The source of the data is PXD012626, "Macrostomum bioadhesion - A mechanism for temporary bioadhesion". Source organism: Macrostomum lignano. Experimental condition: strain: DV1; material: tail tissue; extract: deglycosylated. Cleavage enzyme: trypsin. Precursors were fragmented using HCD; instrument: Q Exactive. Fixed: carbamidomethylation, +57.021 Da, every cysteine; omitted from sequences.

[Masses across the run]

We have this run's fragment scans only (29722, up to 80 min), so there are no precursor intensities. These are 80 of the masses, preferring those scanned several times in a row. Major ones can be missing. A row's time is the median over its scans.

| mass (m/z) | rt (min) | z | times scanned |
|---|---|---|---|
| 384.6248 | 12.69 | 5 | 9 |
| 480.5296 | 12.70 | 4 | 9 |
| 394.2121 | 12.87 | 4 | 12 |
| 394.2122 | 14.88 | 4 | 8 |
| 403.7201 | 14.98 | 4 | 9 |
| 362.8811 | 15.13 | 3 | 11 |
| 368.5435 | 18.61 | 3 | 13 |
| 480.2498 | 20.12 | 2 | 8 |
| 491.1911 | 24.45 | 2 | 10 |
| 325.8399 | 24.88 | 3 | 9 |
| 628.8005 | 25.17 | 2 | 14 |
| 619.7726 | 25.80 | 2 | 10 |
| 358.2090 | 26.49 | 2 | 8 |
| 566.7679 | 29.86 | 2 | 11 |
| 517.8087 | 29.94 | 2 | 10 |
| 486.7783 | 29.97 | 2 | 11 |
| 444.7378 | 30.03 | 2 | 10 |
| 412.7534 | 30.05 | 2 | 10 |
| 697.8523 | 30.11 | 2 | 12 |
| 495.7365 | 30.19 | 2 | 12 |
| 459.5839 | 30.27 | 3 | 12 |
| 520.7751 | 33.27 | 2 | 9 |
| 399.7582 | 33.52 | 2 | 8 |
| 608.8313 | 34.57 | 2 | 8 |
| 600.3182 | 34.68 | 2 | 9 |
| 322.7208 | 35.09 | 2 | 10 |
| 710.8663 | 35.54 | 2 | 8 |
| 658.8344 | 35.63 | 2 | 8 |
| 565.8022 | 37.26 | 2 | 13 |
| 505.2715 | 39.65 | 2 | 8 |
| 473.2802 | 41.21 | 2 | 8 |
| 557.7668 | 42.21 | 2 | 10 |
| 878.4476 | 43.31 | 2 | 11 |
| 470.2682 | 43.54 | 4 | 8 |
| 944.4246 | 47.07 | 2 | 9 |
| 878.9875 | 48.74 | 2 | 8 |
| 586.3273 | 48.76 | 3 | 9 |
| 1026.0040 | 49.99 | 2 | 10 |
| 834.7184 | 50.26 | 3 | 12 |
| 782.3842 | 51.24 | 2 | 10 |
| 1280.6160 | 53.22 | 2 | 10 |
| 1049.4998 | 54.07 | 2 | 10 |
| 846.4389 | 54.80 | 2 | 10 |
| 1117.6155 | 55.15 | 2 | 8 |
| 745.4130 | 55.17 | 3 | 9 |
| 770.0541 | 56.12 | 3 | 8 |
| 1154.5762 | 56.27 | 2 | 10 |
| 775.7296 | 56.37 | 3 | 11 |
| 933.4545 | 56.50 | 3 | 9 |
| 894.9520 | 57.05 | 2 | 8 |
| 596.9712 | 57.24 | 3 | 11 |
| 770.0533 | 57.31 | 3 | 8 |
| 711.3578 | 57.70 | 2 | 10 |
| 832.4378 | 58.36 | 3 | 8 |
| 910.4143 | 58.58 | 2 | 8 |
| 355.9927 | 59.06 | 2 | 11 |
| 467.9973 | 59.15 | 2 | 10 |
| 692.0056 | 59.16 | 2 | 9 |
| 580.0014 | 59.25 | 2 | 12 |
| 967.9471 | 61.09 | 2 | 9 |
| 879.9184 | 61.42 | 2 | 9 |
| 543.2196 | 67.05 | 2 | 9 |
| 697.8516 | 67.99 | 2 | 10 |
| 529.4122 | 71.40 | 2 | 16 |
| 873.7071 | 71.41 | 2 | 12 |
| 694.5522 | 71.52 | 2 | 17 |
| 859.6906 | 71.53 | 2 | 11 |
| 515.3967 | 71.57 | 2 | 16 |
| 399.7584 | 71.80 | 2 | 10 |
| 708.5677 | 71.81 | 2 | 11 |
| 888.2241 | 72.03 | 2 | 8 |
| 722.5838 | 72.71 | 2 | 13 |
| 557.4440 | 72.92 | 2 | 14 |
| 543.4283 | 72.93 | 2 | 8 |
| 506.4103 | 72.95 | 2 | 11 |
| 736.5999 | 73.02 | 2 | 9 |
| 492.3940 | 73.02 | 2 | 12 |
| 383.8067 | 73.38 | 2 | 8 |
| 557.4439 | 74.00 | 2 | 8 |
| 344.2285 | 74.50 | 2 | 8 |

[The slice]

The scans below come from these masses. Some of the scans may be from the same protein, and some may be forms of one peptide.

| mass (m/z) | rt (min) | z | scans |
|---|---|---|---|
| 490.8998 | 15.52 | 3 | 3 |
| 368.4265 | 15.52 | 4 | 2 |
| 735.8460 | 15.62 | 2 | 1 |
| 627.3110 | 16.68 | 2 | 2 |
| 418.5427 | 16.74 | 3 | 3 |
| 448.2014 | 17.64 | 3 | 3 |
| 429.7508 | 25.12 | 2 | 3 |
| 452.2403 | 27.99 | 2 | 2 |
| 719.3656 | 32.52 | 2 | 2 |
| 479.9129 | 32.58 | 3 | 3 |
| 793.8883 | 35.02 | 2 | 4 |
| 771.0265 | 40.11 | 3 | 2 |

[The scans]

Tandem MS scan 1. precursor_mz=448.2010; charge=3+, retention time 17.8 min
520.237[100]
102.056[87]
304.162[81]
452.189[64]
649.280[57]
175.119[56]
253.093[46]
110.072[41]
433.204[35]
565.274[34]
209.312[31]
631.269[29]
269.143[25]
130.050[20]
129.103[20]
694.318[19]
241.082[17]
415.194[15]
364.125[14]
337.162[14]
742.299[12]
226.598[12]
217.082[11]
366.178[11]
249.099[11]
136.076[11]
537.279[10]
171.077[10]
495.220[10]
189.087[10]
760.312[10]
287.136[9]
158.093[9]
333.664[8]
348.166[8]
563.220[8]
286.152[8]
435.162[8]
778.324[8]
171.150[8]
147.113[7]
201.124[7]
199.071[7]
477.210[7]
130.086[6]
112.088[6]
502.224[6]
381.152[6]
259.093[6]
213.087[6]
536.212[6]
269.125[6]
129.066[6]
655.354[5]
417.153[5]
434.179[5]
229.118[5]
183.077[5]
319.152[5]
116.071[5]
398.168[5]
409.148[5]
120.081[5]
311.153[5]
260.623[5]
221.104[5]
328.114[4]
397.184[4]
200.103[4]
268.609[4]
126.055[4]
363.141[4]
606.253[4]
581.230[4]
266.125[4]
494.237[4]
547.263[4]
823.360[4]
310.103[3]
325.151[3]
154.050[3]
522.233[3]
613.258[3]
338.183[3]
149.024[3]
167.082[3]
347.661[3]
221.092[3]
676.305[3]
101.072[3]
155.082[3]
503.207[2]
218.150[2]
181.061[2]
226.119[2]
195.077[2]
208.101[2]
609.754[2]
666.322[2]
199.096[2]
Marked peaks: 175.119 y1; 304.162 y2; 433.204 y3; 520.237 y4; 260.623 y4^2+; 649.280 y5; 778.324 y6; 200.103 b2; 337.162 b3; 452.189 b4; 226.598 b4^2+; 565.274 b5; 694.318 b6; 347.661 b6^2+; 823.360 b7; 158.093 y1-NH3; 286.152 y2-H2O; 287.136 y2-NH3; 415.194 y3-H2O; 208.101 y3-H2O^2+; 502.224 y4-H2O; 503.207 y4-NH3; 631.269 y5-H2O; 760.312 y6-H2O; 381.152 y6-NH3^2+; 183.077 b2-NH3; 319.152 b3-H2O; 434.179 b4-H2O; 435.162 b4-NH3; 547.263 b5-H2O; 676.305 b6-H2O; 537.279 a5; 666.322 a6; 189.087 internal-ES-CO; 199.071 internal-ES-H2O; 201.124 internal-DL-CO; 217.082 internal-ES; 229.118 internal-DL; 241.082 internal-EE-H2O; 253.093 internal-HD; 259.093 internal-EE; 266.125 internal-QH; 366.178 internal-HDL; 494.237 internal-QHDL; 495.220 internal-HDLE; 101.072 immonium Q; 102.056 immonium E; 110.072 immonium H; 112.088 immonium R-NH3
Top candidate: AQHDLEESEER - almost certain

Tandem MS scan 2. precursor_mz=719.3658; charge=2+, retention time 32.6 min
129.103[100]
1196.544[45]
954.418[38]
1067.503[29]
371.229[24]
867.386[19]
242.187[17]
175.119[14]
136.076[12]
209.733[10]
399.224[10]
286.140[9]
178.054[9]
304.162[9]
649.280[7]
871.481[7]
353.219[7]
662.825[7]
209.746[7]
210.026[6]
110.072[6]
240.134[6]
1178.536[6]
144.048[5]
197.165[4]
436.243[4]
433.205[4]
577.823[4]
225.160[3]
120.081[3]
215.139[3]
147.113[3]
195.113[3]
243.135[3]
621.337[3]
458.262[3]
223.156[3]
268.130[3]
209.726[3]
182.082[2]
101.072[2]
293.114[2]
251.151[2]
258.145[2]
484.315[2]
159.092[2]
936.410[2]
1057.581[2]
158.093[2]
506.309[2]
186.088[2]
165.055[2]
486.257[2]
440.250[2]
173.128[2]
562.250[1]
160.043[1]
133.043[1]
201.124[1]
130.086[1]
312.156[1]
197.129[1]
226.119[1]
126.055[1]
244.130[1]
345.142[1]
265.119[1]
Marked peaks: 175.119 y1; 304.162 y2; 433.205 y3; 562.250 y4; 649.280 y5; 867.386 y7; 954.418 y8; 1067.503 y9; 1196.544 y10; 662.825 y11^2+; 242.187 b2; 371.229 b3; 484.315 b4; 158.093 y1-NH3; 936.410 y8-H2O; 1178.536 y10-H2O; 225.160 b2-NH3; 353.219 b3-H2O; 173.128 internal-LS-CO; 201.124 internal-LS; 215.139 internal-EL-CO; 240.134 internal-KE-H2O; 243.135 internal-EL; 258.145 internal-KE; 458.262 internal-KELS; 120.081 immonium F
Top candidate: LKELSFASEEER - almost certain

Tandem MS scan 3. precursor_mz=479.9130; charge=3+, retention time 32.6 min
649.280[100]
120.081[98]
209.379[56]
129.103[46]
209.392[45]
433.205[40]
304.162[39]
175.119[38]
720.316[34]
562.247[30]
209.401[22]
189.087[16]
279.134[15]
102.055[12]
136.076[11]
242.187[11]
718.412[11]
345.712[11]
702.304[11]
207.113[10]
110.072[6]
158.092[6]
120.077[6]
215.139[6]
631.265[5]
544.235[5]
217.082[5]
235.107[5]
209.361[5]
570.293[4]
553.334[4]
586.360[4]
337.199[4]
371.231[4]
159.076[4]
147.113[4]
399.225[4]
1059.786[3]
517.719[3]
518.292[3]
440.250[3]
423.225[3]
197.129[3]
The same neutral mass as scan 2, in a different charge state and at about the same time. Shared peaks include that scan's b2, b3, y1, y2, y3, y4 and y5.
Marked peaks: 175.119 y1; 304.162 y2; 433.205 y3; 562.247 y4; 649.280 y5; 720.316 y6; 242.187 b2; 371.231 b3; 718.412 b6; 158.092 y1-NH3; 544.235 y4-H2O; 631.265 y5-H2O; 702.304 y6-H2O; 553.334 b5-H2O; 159.076 internal-AS; 189.087 internal-SE-CO; 207.113 internal-SF-CO; 217.082 internal-SE; 235.107 internal-SF; 102.055 immonium E; 120.081 immonium F
Top candidate: LKELSFASEEER - almost certain

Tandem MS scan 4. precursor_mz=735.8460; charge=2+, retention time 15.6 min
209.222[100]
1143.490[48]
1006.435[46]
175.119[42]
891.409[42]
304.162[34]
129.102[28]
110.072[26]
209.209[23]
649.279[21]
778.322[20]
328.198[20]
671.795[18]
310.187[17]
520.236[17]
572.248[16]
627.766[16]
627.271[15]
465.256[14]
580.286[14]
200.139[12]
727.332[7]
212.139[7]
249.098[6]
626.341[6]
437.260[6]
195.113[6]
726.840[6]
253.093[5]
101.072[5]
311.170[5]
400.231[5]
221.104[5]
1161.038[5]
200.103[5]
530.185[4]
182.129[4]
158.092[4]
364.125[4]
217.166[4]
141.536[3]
Against scan 1, this peptide measures about 128.10 Da heavier. Recurring here: scan 1's y1, y2, y4, y5 and y6. Moved by the same mass: that scan's b2 to 328.198 (b3 here), b3 to 465.256 (b4 here), b4 to 580.286 (b5 here).
Marked peaks: 175.119 y1; 304.162 y2; 520.236 y4; 649.279 y5; 778.322 y6; 891.409 y7; 1006.435 y8; 1143.490 y9; 572.248 y9^2+; 671.795 y11^2+; 200.139 b2; 328.198 b3; 465.256 b4; 580.286 b5; 158.092 y1-NH3; 627.271 y10-H2O^2+; 627.766 y10-NH3^2+; 182.129 b2-H2O; 310.187 b3-H2O; 311.170 b3-NH3; 437.260 a4; 726.840 precursor-H2O^2+; 727.332 precursor-NH3^2+; 200.103 internal-AQ; 253.093 internal-HD; 101.072 immonium Q; 110.072 immonium H
Top candidate: KAQHDLEESEER - almost certain

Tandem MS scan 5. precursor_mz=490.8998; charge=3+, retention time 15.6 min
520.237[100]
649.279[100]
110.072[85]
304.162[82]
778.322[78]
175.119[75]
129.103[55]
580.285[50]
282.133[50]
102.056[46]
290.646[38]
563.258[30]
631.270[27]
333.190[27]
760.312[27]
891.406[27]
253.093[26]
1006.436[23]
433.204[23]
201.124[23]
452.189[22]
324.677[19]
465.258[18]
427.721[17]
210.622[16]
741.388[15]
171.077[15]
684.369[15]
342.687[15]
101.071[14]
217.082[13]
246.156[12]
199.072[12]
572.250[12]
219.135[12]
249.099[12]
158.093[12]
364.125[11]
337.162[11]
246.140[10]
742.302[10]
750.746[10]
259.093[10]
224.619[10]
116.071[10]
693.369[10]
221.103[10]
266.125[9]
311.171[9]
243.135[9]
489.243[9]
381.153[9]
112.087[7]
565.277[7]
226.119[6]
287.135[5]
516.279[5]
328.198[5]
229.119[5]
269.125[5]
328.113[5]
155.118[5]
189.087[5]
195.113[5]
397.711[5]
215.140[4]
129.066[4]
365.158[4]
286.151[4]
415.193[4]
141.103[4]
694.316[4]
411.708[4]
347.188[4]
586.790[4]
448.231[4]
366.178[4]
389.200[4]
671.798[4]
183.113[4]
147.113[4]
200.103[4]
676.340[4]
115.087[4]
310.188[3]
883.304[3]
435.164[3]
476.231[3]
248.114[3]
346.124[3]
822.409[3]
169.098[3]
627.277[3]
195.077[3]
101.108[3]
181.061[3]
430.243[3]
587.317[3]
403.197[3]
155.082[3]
Same neutral mass as scan 4, in a different charge state and at about the same time. Shared peaks include that scan's y2, y4, y5, y6, y7, y8, y9^2+ and y11^2+.
Marked peaks: 175.119 y1; 304.162 y2; 433.204 y3; 520.237 y4; 649.279 y5; 778.322 y6; 891.406 y7; 1006.436 y8; 572.250 y9^2+; 671.798 y11^2+; 328.198 b3; 465.258 b4; 580.285 b5; 290.646 b5^2+; 693.369 b6; 347.188 b6^2+; 822.409 b7; 411.708 b7^2+; 476.231 b8^2+; 158.093 y1-NH3; 286.151 y2-H2O; 287.135 y2-NH3; 415.193 y3-H2O; 631.270 y5-H2O; 760.312 y6-H2O; 381.153 y6-NH3^2+; 627.277 y10-H2O^2+; 183.113 b2-NH3; 310.188 b3-H2O; 311.171 b3-NH3; 448.231 b4-NH3; 224.619 b4-NH3^2+; 563.258 b5-NH3; 282.133 b5-NH3^2+; 676.340 b6-NH3; 403.197 b7-NH3^2+; 101.108 a1; 189.087 internal-ES-CO; 199.072 internal-ES-H2O; 200.103 internal-AQ; 201.124 internal-DL-CO; 215.140 internal-LE-CO; 217.082 internal-ES; 229.119 internal-DL; 243.135 internal-LE; 253.093 internal-HD; 259.093 internal-EE; 266.125 internal-QH; 328.113 internal-EES-H2O; 337.162 internal-AQH; 346.124 internal-EES; 366.178 internal-HDL; 452.189 internal-AQHD; 101.071 immonium Q; 102.056 immonium E; 110.072 immonium H; 112.087 immonium R-NH3
Top candidate: KAQHDLEESEER - almost certain

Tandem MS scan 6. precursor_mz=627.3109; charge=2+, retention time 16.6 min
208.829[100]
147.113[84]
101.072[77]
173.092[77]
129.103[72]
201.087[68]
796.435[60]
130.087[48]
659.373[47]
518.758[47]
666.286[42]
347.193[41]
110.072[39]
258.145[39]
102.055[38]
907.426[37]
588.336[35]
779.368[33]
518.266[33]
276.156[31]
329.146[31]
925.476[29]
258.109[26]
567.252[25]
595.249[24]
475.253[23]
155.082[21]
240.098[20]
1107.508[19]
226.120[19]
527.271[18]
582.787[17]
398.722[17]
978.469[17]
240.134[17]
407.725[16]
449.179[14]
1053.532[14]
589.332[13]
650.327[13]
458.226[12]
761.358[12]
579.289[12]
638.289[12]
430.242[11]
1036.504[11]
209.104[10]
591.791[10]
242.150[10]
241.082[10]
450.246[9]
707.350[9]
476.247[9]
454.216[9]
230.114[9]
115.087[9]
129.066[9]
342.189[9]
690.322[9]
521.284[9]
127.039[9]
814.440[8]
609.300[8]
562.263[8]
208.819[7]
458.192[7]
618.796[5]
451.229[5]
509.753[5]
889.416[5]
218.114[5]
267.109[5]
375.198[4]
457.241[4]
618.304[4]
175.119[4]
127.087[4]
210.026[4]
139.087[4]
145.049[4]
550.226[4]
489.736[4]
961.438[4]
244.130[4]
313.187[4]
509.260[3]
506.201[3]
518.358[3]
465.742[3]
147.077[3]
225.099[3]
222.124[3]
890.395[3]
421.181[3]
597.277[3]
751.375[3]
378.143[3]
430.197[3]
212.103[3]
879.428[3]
Marked peaks: 147.113 y1; 276.156 y2; 347.193 y3; 475.253 y4; 588.336 y5; 659.373 y6; 796.435 y7; 398.722 y7^2+; 925.476 y8; 1053.532 y9; 527.271 y9^2+; 591.791 y10^2+; 201.087 b2; 329.146 b3; 458.192 b4; 595.249 b5; 666.286 b6; 779.368 b7; 907.426 b8; 454.216 b8^2+; 978.469 b9; 489.736 b9^2+; 1107.508 b10; 129.103 y1-H2O; 130.087 y1-NH3; 258.145 y2-H2O; 457.241 y4-H2O; 458.226 y4-NH3; 1036.504 y9-NH3; 518.266 y9-H2O^2+; 518.758 y9-NH3^2+; 582.787 y10-H2O^2+; 761.358 b7-H2O; 889.416 b8-H2O; 890.395 b8-NH3; 961.438 b9-NH3; 173.092 a2; 430.197 a4; 567.252 a5; 638.289 a6; 751.375 a7; 879.428 a8; 618.304 precursor-H2O^2+; 618.796 precursor-NH3^2+; 209.104 internal-HA; 230.114 internal-EQ-CO; 240.098 internal-EQ-H2O; 242.150 internal-LQ; 258.109 internal-EQ; 267.109 internal-EH; 313.187 internal-ALQ; 450.246 internal-HALQ; 451.229 internal-EHAL; 101.072 immonium Q; 102.055 immonium E; 110.072 immonium H
Top candidate: AEQEHALQAEK - almost certain

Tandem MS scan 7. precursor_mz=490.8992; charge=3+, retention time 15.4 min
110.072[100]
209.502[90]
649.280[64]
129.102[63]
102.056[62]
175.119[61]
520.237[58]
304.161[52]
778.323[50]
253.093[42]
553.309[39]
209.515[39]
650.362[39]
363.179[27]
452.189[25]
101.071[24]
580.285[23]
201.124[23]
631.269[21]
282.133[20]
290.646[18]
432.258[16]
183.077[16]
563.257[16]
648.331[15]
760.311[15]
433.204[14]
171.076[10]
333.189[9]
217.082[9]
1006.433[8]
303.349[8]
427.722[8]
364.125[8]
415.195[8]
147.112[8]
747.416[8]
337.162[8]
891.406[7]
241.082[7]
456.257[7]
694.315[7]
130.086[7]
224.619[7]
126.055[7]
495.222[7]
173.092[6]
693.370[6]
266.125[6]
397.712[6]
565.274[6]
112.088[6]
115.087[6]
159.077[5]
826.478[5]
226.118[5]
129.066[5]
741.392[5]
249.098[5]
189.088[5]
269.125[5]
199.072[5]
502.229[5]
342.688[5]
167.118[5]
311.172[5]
The same neutral mass as scan 4, in a different charge state and at about the same time. The peaks in common include that scan's b5, y1, y2, y4, y5, y6, y7 and y8.
Marked peaks: 175.119 y1; 304.161 y2; 433.204 y3; 520.237 y4; 649.280 y5; 778.323 y6; 891.406 y7; 1006.433 y8; 580.285 b5; 290.646 b5^2+; 693.370 b6; 415.195 y3-H2O; 502.229 y4-H2O; 631.269 y5-H2O; 760.311 y6-H2O; 311.172 b3-NH3; 224.619 b4-NH3^2+; 563.257 b5-NH3; 282.133 b5-NH3^2+; 189.088 internal-ES-CO; 199.072 internal-ES-H2O; 217.082 internal-ES; 253.093 internal-HD; 337.162 internal-AQH; 452.189 internal-AQHD; 495.222 internal-HDLE; 101.071 immonium Q; 102.056 immonium E; 110.072 immonium H; 112.088 immonium R-NH3
Top candidate: KAQHDLEESEER - almost certain
Likely co-fragmented peptide: QHHQPPPPPPPSR/3 at m/z 491.26, with 266.125 b2; 456.257 y4; 553.309 y5; 650.362 y6; 747.416 y7

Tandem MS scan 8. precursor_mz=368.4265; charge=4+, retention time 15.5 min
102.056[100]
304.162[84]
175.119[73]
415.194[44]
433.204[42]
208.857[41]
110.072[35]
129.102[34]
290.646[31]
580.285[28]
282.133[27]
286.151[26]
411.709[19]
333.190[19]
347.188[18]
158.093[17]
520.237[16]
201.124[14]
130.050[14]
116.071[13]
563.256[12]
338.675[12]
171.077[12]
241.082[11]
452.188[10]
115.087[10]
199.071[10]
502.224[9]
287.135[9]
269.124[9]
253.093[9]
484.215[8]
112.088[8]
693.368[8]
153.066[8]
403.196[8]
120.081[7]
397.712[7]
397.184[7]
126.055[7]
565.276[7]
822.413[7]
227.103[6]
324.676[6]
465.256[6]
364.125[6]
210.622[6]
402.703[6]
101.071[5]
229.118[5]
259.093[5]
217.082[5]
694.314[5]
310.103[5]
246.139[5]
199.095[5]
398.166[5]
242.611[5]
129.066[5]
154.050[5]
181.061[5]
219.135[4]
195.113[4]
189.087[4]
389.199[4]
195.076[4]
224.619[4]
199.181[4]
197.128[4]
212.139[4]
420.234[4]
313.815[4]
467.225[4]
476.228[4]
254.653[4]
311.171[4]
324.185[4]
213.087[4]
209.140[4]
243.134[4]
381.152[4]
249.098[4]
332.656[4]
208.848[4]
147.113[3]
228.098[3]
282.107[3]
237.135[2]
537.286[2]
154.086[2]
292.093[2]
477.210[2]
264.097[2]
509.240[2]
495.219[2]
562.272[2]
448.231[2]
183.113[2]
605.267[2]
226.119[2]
Same neutral mass as scan 4, in a different charge state and at about the same time. The peaks in common include that scan's b4, b5, y1, y2 and y4.
Marked peaks: 175.119 y1; 304.162 y2; 433.204 y3; 520.237 y4; 465.256 b4; 580.285 b5; 290.646 b5^2+; 693.368 b6; 347.188 b6^2+; 822.413 b7; 411.709 b7^2+; 476.228 b8^2+; 158.093 y1-NH3; 286.151 y2-H2O; 287.135 y2-NH3; 415.194 y3-H2O; 502.224 y4-H2O; 381.152 y6-NH3^2+; 183.113 b2-NH3; 311.171 b3-NH3; 448.231 b4-NH3; 224.619 b4-NH3^2+; 562.272 b5-H2O; 563.256 b5-NH3; 282.133 b5-NH3^2+; 338.675 b6-NH3^2+; 402.703 b7-H2O^2+; 403.196 b7-NH3^2+; 467.225 b8-H2O^2+; 189.087 internal-ES-CO; 199.071 internal-ES-H2O; 201.124 internal-DL-CO; 217.082 internal-ES; 229.118 internal-DL; 241.082 internal-EE-H2O; 243.134 internal-LE; 253.093 internal-HD; 259.093 internal-EE; 452.188 internal-AQHD; 495.219 internal-HDLE; 101.071 immonium Q; 102.056 immonium E; 110.072 immonium H; 112.088 immonium R-NH3
Top candidate: KAQHDLEESEER - almost certain

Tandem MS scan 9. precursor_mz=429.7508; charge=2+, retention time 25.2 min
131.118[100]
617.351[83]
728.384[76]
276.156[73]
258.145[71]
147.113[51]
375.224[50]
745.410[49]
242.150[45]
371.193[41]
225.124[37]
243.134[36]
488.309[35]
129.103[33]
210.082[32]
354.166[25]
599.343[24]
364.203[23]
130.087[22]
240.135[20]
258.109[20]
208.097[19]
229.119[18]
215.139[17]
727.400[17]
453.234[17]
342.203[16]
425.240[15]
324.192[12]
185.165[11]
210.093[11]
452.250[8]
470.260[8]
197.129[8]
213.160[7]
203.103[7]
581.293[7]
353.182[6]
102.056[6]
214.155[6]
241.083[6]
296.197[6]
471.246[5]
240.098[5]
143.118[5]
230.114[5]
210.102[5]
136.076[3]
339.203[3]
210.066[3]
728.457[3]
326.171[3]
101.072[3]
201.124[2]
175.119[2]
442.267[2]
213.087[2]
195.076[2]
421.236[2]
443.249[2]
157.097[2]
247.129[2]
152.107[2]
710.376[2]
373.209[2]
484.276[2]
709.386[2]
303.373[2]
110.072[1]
Marked peaks: 147.113 y1; 276.156 y2; 375.224 y3; 488.309 y4; 617.351 y5; 745.410 y6; 373.209 y6^2+; 242.150 b2; 371.193 b3; 484.276 b4; 129.103 y1-H2O; 130.087 y1-NH3; 258.145 y2-H2O; 599.343 y5-H2O; 727.400 y6-H2O; 728.384 y6-NH3; 364.203 y6-H2O^2+; 225.124 b2-NH3; 353.182 b3-H2O; 354.166 b3-NH3; 214.155 a2; 421.236 precursor-NH3^2+; 185.165 internal-LV-CO; 201.124 internal-VE-CO; 213.160 internal-LV; 215.139 internal-EL-CO; 229.119 internal-VE; 230.114 internal-QE-CO; 240.098 internal-QE-H2O; 243.134 internal-EL; 258.109 internal-QE; 324.192 internal-ELV-H2O; 342.203 internal-ELV; 470.260 internal-QELV; 471.246 internal-ELVE; 101.072 immonium Q; 102.056 immonium E
Top candidate: LQELVEK - almost certain

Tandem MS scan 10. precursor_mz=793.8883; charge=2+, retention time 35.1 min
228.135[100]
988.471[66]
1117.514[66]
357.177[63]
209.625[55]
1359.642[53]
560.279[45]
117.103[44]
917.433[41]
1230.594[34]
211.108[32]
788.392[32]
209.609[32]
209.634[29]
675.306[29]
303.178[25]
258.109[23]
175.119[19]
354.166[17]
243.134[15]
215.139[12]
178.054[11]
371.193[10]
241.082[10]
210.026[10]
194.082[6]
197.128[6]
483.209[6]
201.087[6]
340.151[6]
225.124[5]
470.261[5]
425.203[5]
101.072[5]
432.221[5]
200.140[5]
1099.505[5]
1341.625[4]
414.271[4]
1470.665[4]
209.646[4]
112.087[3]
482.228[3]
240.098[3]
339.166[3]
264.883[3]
Marked peaks: 175.119 y1; 303.178 y2; 432.221 y3; 560.279 y4; 675.306 y5; 788.392 y6; 917.433 y7; 988.471 y8; 1117.514 y9; 1230.594 y10; 1359.642 y11; 228.135 b2; 357.177 b3; 470.261 b4; 1099.505 y9-H2O; 1341.625 y11-H2O; 1470.665 y12-NH3; 211.108 b2-NH3; 339.166 b3-H2O; 340.151 b3-NH3; 200.140 a2; 201.087 internal-EA; 215.139 internal-EL-CO; 225.124 internal-EL-H2O; 240.098 internal-QE-H2O; 243.134 internal-EL; 258.109 internal-QE; 371.193 internal-QEL; 101.072 immonium Q; 112.087 immonium R-NH3
Top candidate: VQELEAELDQEQR - almost certain

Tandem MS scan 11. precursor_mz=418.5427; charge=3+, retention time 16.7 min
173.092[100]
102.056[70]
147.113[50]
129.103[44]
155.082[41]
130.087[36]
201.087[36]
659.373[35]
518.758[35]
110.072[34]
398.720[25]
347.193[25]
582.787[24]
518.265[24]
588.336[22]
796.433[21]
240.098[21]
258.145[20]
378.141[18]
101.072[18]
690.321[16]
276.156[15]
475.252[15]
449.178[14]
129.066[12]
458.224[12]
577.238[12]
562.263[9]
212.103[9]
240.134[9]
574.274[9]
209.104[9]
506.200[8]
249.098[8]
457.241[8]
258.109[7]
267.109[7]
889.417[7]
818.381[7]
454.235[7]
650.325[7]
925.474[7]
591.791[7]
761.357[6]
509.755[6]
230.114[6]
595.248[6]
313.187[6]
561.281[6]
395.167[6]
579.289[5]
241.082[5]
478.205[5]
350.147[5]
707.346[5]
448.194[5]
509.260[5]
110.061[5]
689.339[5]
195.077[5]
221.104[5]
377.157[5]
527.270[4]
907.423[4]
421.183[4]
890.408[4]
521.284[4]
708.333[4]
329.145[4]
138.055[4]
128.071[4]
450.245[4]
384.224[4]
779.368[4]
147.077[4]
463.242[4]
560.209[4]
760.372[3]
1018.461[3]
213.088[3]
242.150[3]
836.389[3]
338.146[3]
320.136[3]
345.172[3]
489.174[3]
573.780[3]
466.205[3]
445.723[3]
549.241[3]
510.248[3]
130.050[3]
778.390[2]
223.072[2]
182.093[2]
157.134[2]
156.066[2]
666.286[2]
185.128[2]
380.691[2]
Same neutral mass as scan 6, in a different charge state and at about the same time. The peaks in common include that scan's y4, y5, y6, y7, y7^2+, y8, y9^2+ and y10^2+.
Marked peaks: 147.113 y1; 276.156 y2; 347.193 y3; 475.252 y4; 588.336 y5; 659.373 y6; 796.433 y7; 398.720 y7^2+; 925.474 y8; 463.242 y8^2+; 527.270 y9^2+; 591.791 y10^2+; 201.087 b2; 329.145 b3; 595.248 b5; 666.286 b6; 779.368 b7; 907.423 b8; 129.103 y1-H2O; 130.087 y1-NH3; 258.145 y2-H2O; 457.241 y4-H2O; 458.224 y4-NH3; 454.235 y8-H2O^2+; 518.265 y9-H2O^2+; 518.758 y9-NH3^2+; 582.787 y10-H2O^2+; 577.238 b5-H2O; 761.357 b7-H2O; 889.417 b8-H2O; 890.408 b8-NH3; 173.092 a2; 157.134 internal-AL-CO; 185.128 internal-AL; 209.104 internal-HA; 230.114 internal-EQ-CO; 240.098 internal-EQ-H2O; 242.150 internal-LQ; 249.098 internal-EH-H2O; 258.109 internal-EQ; 267.109 internal-EH; 313.187 internal-ALQ; 320.136 internal-EHA-H2O; 338.146 internal-EHA; 377.157 internal-QEH-H2O; 384.224 internal-ALQA; 395.167 internal-QEH; 450.245 internal-HALQ; 466.205 internal-QEHA; 101.072 immonium Q; 102.056 immonium E; 110.072 immonium H
Top candidate: AEQEHALQAEK - almost certain

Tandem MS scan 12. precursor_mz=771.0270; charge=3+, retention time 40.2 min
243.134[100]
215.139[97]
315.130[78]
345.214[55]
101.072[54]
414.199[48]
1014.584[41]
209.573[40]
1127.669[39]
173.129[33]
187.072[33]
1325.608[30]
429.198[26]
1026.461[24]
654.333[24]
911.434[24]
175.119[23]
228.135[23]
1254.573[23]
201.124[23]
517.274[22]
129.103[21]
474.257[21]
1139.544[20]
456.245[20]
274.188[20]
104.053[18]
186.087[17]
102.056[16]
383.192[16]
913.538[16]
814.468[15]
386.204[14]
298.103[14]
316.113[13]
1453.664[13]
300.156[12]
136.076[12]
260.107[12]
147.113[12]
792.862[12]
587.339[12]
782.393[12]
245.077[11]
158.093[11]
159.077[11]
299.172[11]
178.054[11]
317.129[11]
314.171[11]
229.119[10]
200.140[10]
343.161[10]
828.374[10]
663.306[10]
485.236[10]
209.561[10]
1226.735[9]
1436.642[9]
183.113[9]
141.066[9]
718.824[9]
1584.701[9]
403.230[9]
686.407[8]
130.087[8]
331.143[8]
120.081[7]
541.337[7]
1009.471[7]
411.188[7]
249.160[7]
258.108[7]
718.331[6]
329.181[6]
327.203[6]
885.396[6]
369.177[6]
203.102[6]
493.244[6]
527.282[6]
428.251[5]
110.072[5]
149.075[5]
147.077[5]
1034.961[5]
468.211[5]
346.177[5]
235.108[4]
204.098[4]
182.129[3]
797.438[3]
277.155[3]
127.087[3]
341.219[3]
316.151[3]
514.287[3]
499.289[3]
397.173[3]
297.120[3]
Marked peaks: 175.119 y1; 274.188 y2; 403.230 y3; 517.274 y4; 654.333 y5; 782.393 y6; 911.434 y7; 1026.461 y8; 1139.544 y9; 1254.573 y10; 1325.608 y11; 663.306 y11^2+; 1453.664 y12; 1584.701 y13; 792.862 y13^2+; 828.374 y14^2+; 885.396 y15^2+; 243.134 b2; 314.171 b3; 429.198 b4; 158.093 y1-NH3; 386.204 y3-NH3; 1436.642 y12-NH3; 718.331 y12-H2O^2+; 718.824 y12-NH3^2+; 411.188 b4-H2O; 215.139 a2; 298.103 internal-EAD-H2O; 299.172 internal-INA; 300.156 internal-ADI; 315.130 internal-QAD; 316.113 internal-EAD; 317.129 internal-NAM; 331.143 internal-AMQ; 343.161 internal-DIN; 414.199 internal-ADIN; 101.072 immonium Q; 102.056 immonium E; 104.053 immonium M; 110.072 immonium H
Top candidate: LEADINAMQADLDEQHNEVR - almost certain

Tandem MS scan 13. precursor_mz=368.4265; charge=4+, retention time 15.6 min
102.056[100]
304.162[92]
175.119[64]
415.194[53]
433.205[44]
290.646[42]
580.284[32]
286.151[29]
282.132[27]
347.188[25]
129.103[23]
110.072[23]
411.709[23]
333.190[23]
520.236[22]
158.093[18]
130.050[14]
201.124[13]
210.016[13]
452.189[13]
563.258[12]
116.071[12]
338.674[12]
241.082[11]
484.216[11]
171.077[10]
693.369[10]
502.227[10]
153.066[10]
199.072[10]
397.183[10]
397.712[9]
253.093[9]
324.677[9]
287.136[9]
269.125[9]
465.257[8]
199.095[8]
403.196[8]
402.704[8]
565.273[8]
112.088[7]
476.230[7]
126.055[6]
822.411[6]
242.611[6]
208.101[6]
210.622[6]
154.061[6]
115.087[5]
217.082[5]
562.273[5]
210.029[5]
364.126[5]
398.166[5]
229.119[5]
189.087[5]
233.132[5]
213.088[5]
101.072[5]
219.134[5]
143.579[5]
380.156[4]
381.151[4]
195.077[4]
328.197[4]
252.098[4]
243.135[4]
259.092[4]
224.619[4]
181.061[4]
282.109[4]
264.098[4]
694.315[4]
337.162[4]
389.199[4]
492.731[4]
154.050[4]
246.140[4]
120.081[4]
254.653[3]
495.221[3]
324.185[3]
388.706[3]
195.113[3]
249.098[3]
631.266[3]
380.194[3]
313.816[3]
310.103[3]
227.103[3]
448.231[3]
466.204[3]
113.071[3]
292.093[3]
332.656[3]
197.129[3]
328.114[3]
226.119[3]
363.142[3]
Same precursor as scan 8 and at about the same time. Shared peaks include scan 8's b6^2+, b7, b7^2+, b8^2+, y1, y2, y3 and y4.
Marked peaks: 175.119 y1; 304.162 y2; 433.205 y3; 520.236 y4; 328.197 b3; 465.257 b4; 233.132 b4^2+; 580.284 b5; 290.646 b5^2+; 693.369 b6; 347.188 b6^2+; 822.411 b7; 411.709 b7^2+; 476.230 b8^2+; 158.093 y1-NH3; 286.151 y2-H2O; 287.136 y2-NH3; 143.579 y2-H2O^2+; 415.194 y3-H2O; 208.101 y3-H2O^2+; 502.227 y4-H2O; 631.266 y5-H2O; 381.151 y6-NH3^2+; 448.231 b4-NH3; 224.619 b4-NH3^2+; 562.273 b5-H2O; 563.258 b5-NH3; 282.132 b5-NH3^2+; 338.674 b6-NH3^2+; 402.704 b7-H2O^2+; 403.196 b7-NH3^2+; 189.087 internal-ES-CO; 199.072 internal-ES-H2O; 201.124 internal-DL-CO; 217.082 internal-ES; 229.119 internal-DL; 241.082 internal-EE-H2O; 243.135 internal-LE; 253.093 internal-HD; 259.092 internal-EE; 337.162 internal-AQH; 452.189 internal-AQHD; 495.221 internal-HDLE; 101.072 immonium Q; 102.056 immonium E; 110.072 immonium H; 112.088 immonium R-NH3
Top candidate: KAQHDLEESEER - almost certain

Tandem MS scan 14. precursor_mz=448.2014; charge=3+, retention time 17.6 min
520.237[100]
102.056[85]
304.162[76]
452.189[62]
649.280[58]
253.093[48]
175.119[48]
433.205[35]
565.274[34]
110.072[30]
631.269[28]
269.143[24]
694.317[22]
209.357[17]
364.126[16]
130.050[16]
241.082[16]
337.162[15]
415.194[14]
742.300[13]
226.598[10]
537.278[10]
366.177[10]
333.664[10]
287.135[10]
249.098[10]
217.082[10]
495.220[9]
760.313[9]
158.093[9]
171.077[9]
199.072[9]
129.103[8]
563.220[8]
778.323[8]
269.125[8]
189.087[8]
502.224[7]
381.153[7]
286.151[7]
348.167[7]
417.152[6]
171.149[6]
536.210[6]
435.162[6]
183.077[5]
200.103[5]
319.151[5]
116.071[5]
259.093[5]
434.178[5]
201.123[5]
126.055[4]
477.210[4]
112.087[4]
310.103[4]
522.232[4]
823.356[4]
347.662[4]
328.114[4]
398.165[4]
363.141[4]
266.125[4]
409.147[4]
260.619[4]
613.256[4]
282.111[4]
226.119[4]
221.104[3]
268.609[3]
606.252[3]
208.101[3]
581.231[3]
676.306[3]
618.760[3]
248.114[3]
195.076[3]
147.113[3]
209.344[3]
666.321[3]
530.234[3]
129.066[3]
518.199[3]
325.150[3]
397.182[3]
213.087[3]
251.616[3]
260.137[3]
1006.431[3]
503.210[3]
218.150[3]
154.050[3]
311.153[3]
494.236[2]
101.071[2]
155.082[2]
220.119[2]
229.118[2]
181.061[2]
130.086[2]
Same precursor as scan 1 and at about the same time. The peaks in common include that scan's b7, y1, y2, y3, y4, y4^2+, y5 and y6.
Marked peaks: 175.119 y1; 304.162 y2; 433.205 y3; 520.237 y4; 260.619 y4^2+; 649.280 y5; 778.323 y6; 1006.431 y8; 200.103 b2; 337.162 b3; 452.189 b4; 226.598 b4^2+; 565.274 b5; 694.317 b6; 347.662 b6^2+; 823.356 b7; 158.093 y1-NH3; 286.151 y2-H2O; 287.135 y2-NH3; 415.194 y3-H2O; 208.101 y3-H2O^2+; 502.224 y4-H2O; 503.210 y4-NH3; 251.616 y4-H2O^2+; 631.269 y5-H2O; 760.313 y6-H2O; 381.153 y6-NH3^2+; 183.077 b2-NH3; 319.151 b3-H2O; 434.178 b4-H2O; 435.162 b4-NH3; 676.306 b6-H2O; 537.278 a5; 666.321 a6; 189.087 internal-ES-CO; 199.072 internal-ES-H2O; 201.123 internal-DL-CO; 217.082 internal-ES; 229.118 internal-DL; 241.082 internal-EE-H2O; 253.093 internal-HD; 259.093 internal-EE; 266.125 internal-QH; 366.177 internal-HDL; 494.236 internal-QHDL; 495.220 internal-HDLE; 101.071 immonium Q; 102.056 immonium E; 110.072 immonium H; 112.087 immonium R-NH3
Top candidate: AQHDLEESEER - almost certain

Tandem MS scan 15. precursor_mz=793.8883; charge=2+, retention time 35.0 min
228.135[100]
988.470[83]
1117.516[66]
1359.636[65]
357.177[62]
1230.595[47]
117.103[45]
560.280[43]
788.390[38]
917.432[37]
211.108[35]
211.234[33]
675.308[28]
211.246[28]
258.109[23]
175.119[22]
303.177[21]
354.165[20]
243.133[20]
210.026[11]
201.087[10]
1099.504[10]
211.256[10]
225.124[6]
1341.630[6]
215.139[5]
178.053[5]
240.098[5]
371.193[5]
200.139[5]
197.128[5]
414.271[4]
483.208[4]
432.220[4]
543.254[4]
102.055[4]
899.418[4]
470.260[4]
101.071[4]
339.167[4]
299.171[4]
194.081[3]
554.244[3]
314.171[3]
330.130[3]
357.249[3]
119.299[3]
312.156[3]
The same precursor as scan 10 and at about the same time. Recurring here: that scan's y4, y5, y6, y7, y8, y9, y10 and y11.
Marked peaks: 175.119 y1; 303.177 y2; 432.220 y3; 560.280 y4; 675.308 y5; 788.390 y6; 917.432 y7; 988.470 y8; 1117.516 y9; 1230.595 y10; 1359.636 y11; 228.135 b2; 357.177 b3; 470.260 b4; 543.254 y4-NH3; 899.418 y7-H2O; 1099.504 y9-H2O; 1341.630 y11-H2O; 211.108 b2-NH3; 339.167 b3-H2O; 200.139 a2; 201.087 internal-EA; 215.139 internal-EL-CO; 225.124 internal-EL-H2O; 240.098 internal-QE-H2O; 243.133 internal-EL; 258.109 internal-QE; 314.171 internal-LEA; 330.130 internal-EAE; 371.193 internal-QEL; 101.071 immonium Q; 102.055 immonium E
Top candidate: VQELEAELDQEQR - almost certain

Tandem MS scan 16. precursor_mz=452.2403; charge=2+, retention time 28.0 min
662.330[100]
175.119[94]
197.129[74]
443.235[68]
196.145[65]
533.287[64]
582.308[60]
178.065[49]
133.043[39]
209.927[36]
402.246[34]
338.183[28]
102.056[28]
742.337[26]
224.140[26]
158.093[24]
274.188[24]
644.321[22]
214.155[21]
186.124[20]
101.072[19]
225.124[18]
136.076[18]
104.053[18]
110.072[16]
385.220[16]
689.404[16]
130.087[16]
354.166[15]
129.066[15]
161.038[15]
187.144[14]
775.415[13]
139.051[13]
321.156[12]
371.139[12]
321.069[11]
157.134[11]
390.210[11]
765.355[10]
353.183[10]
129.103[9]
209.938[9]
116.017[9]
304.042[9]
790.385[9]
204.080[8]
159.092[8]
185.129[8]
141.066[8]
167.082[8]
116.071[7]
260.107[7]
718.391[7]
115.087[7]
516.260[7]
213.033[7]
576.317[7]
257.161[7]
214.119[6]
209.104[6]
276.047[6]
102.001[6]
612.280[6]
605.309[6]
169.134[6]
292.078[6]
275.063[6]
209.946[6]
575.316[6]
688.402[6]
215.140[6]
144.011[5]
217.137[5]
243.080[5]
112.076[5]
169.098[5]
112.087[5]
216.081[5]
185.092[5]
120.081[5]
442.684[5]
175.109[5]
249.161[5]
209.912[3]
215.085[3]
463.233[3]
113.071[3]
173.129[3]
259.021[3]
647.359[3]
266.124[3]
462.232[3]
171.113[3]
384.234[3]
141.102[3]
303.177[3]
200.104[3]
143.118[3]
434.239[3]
Marked peaks: 175.119 y1; 274.188 y2; 402.246 y3; 533.287 y4; 662.330 y5; 775.415 y6; 158.093 y1-NH3; 257.161 y2-NH3; 384.234 y3-H2O; 385.220 y3-NH3; 516.260 y4-NH3; 644.321 y5-H2O; 224.140 b2-H2O; 225.124 b2-NH3; 353.183 b3-H2O; 354.166 b3-NH3; 612.280 b5-H2O; 101.072 a1; 214.155 a2; 443.235 precursor-H2O^2+; 102.056 immonium E; 104.053 immonium M; 112.087 immonium R-NH3
Top candidate: QLEMQVR - almost certain

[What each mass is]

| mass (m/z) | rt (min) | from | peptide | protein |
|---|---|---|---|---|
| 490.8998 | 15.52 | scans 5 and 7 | KAQHDLEESEER | Paramyosin (A0A1I8JI03) |
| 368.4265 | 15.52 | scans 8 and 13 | KAQHDLEESEER | Paramyosin (A0A1I8JI03) |
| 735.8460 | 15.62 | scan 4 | KAQHDLEESEER | Paramyosin (A0A1I8JI03) |
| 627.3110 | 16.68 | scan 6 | AEQEHALQAEK | Paramyosin (A0A1I8JI03) |
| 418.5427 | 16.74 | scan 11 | AEQEHALQAEK | Paramyosin (A0A1I8JI03) |
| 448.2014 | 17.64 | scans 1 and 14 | AQHDLEESEER | Paramyosin (A0A1I8JI03) |
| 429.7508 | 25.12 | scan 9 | LQELVEK | Paramyosin (A0A1I8JI03) |
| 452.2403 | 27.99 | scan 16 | QLEMQVR | Paramyosin (A0A1I8JI03) |
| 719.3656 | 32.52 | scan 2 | LKELSFASEEER | Paramyosin (A0A1I8JI03) |
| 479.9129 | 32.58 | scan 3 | LKELSFASEEER | Paramyosin (A0A1I8JI03) |
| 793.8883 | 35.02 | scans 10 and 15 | VQELEAELDQEQR | Paramyosin (A0A1I8JI03) |
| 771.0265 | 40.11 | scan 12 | LEADINAMQADLDEQHNEVR | Paramyosin (A0A1I8JI03) |

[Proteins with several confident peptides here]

- Scans 1, 2, 3, 4, 5, 6, 7, 8, 9, 10, 11, 12, 13, 14, 15 and 16: 8 peptides of Paramyosin (A0A1I8JI03). These scans cover residues 1756-1775, 1797-1807, 1811-1817, 1845-1857, 1873-1884, 1890-1896 and 1924-1935 of its 1988 residues.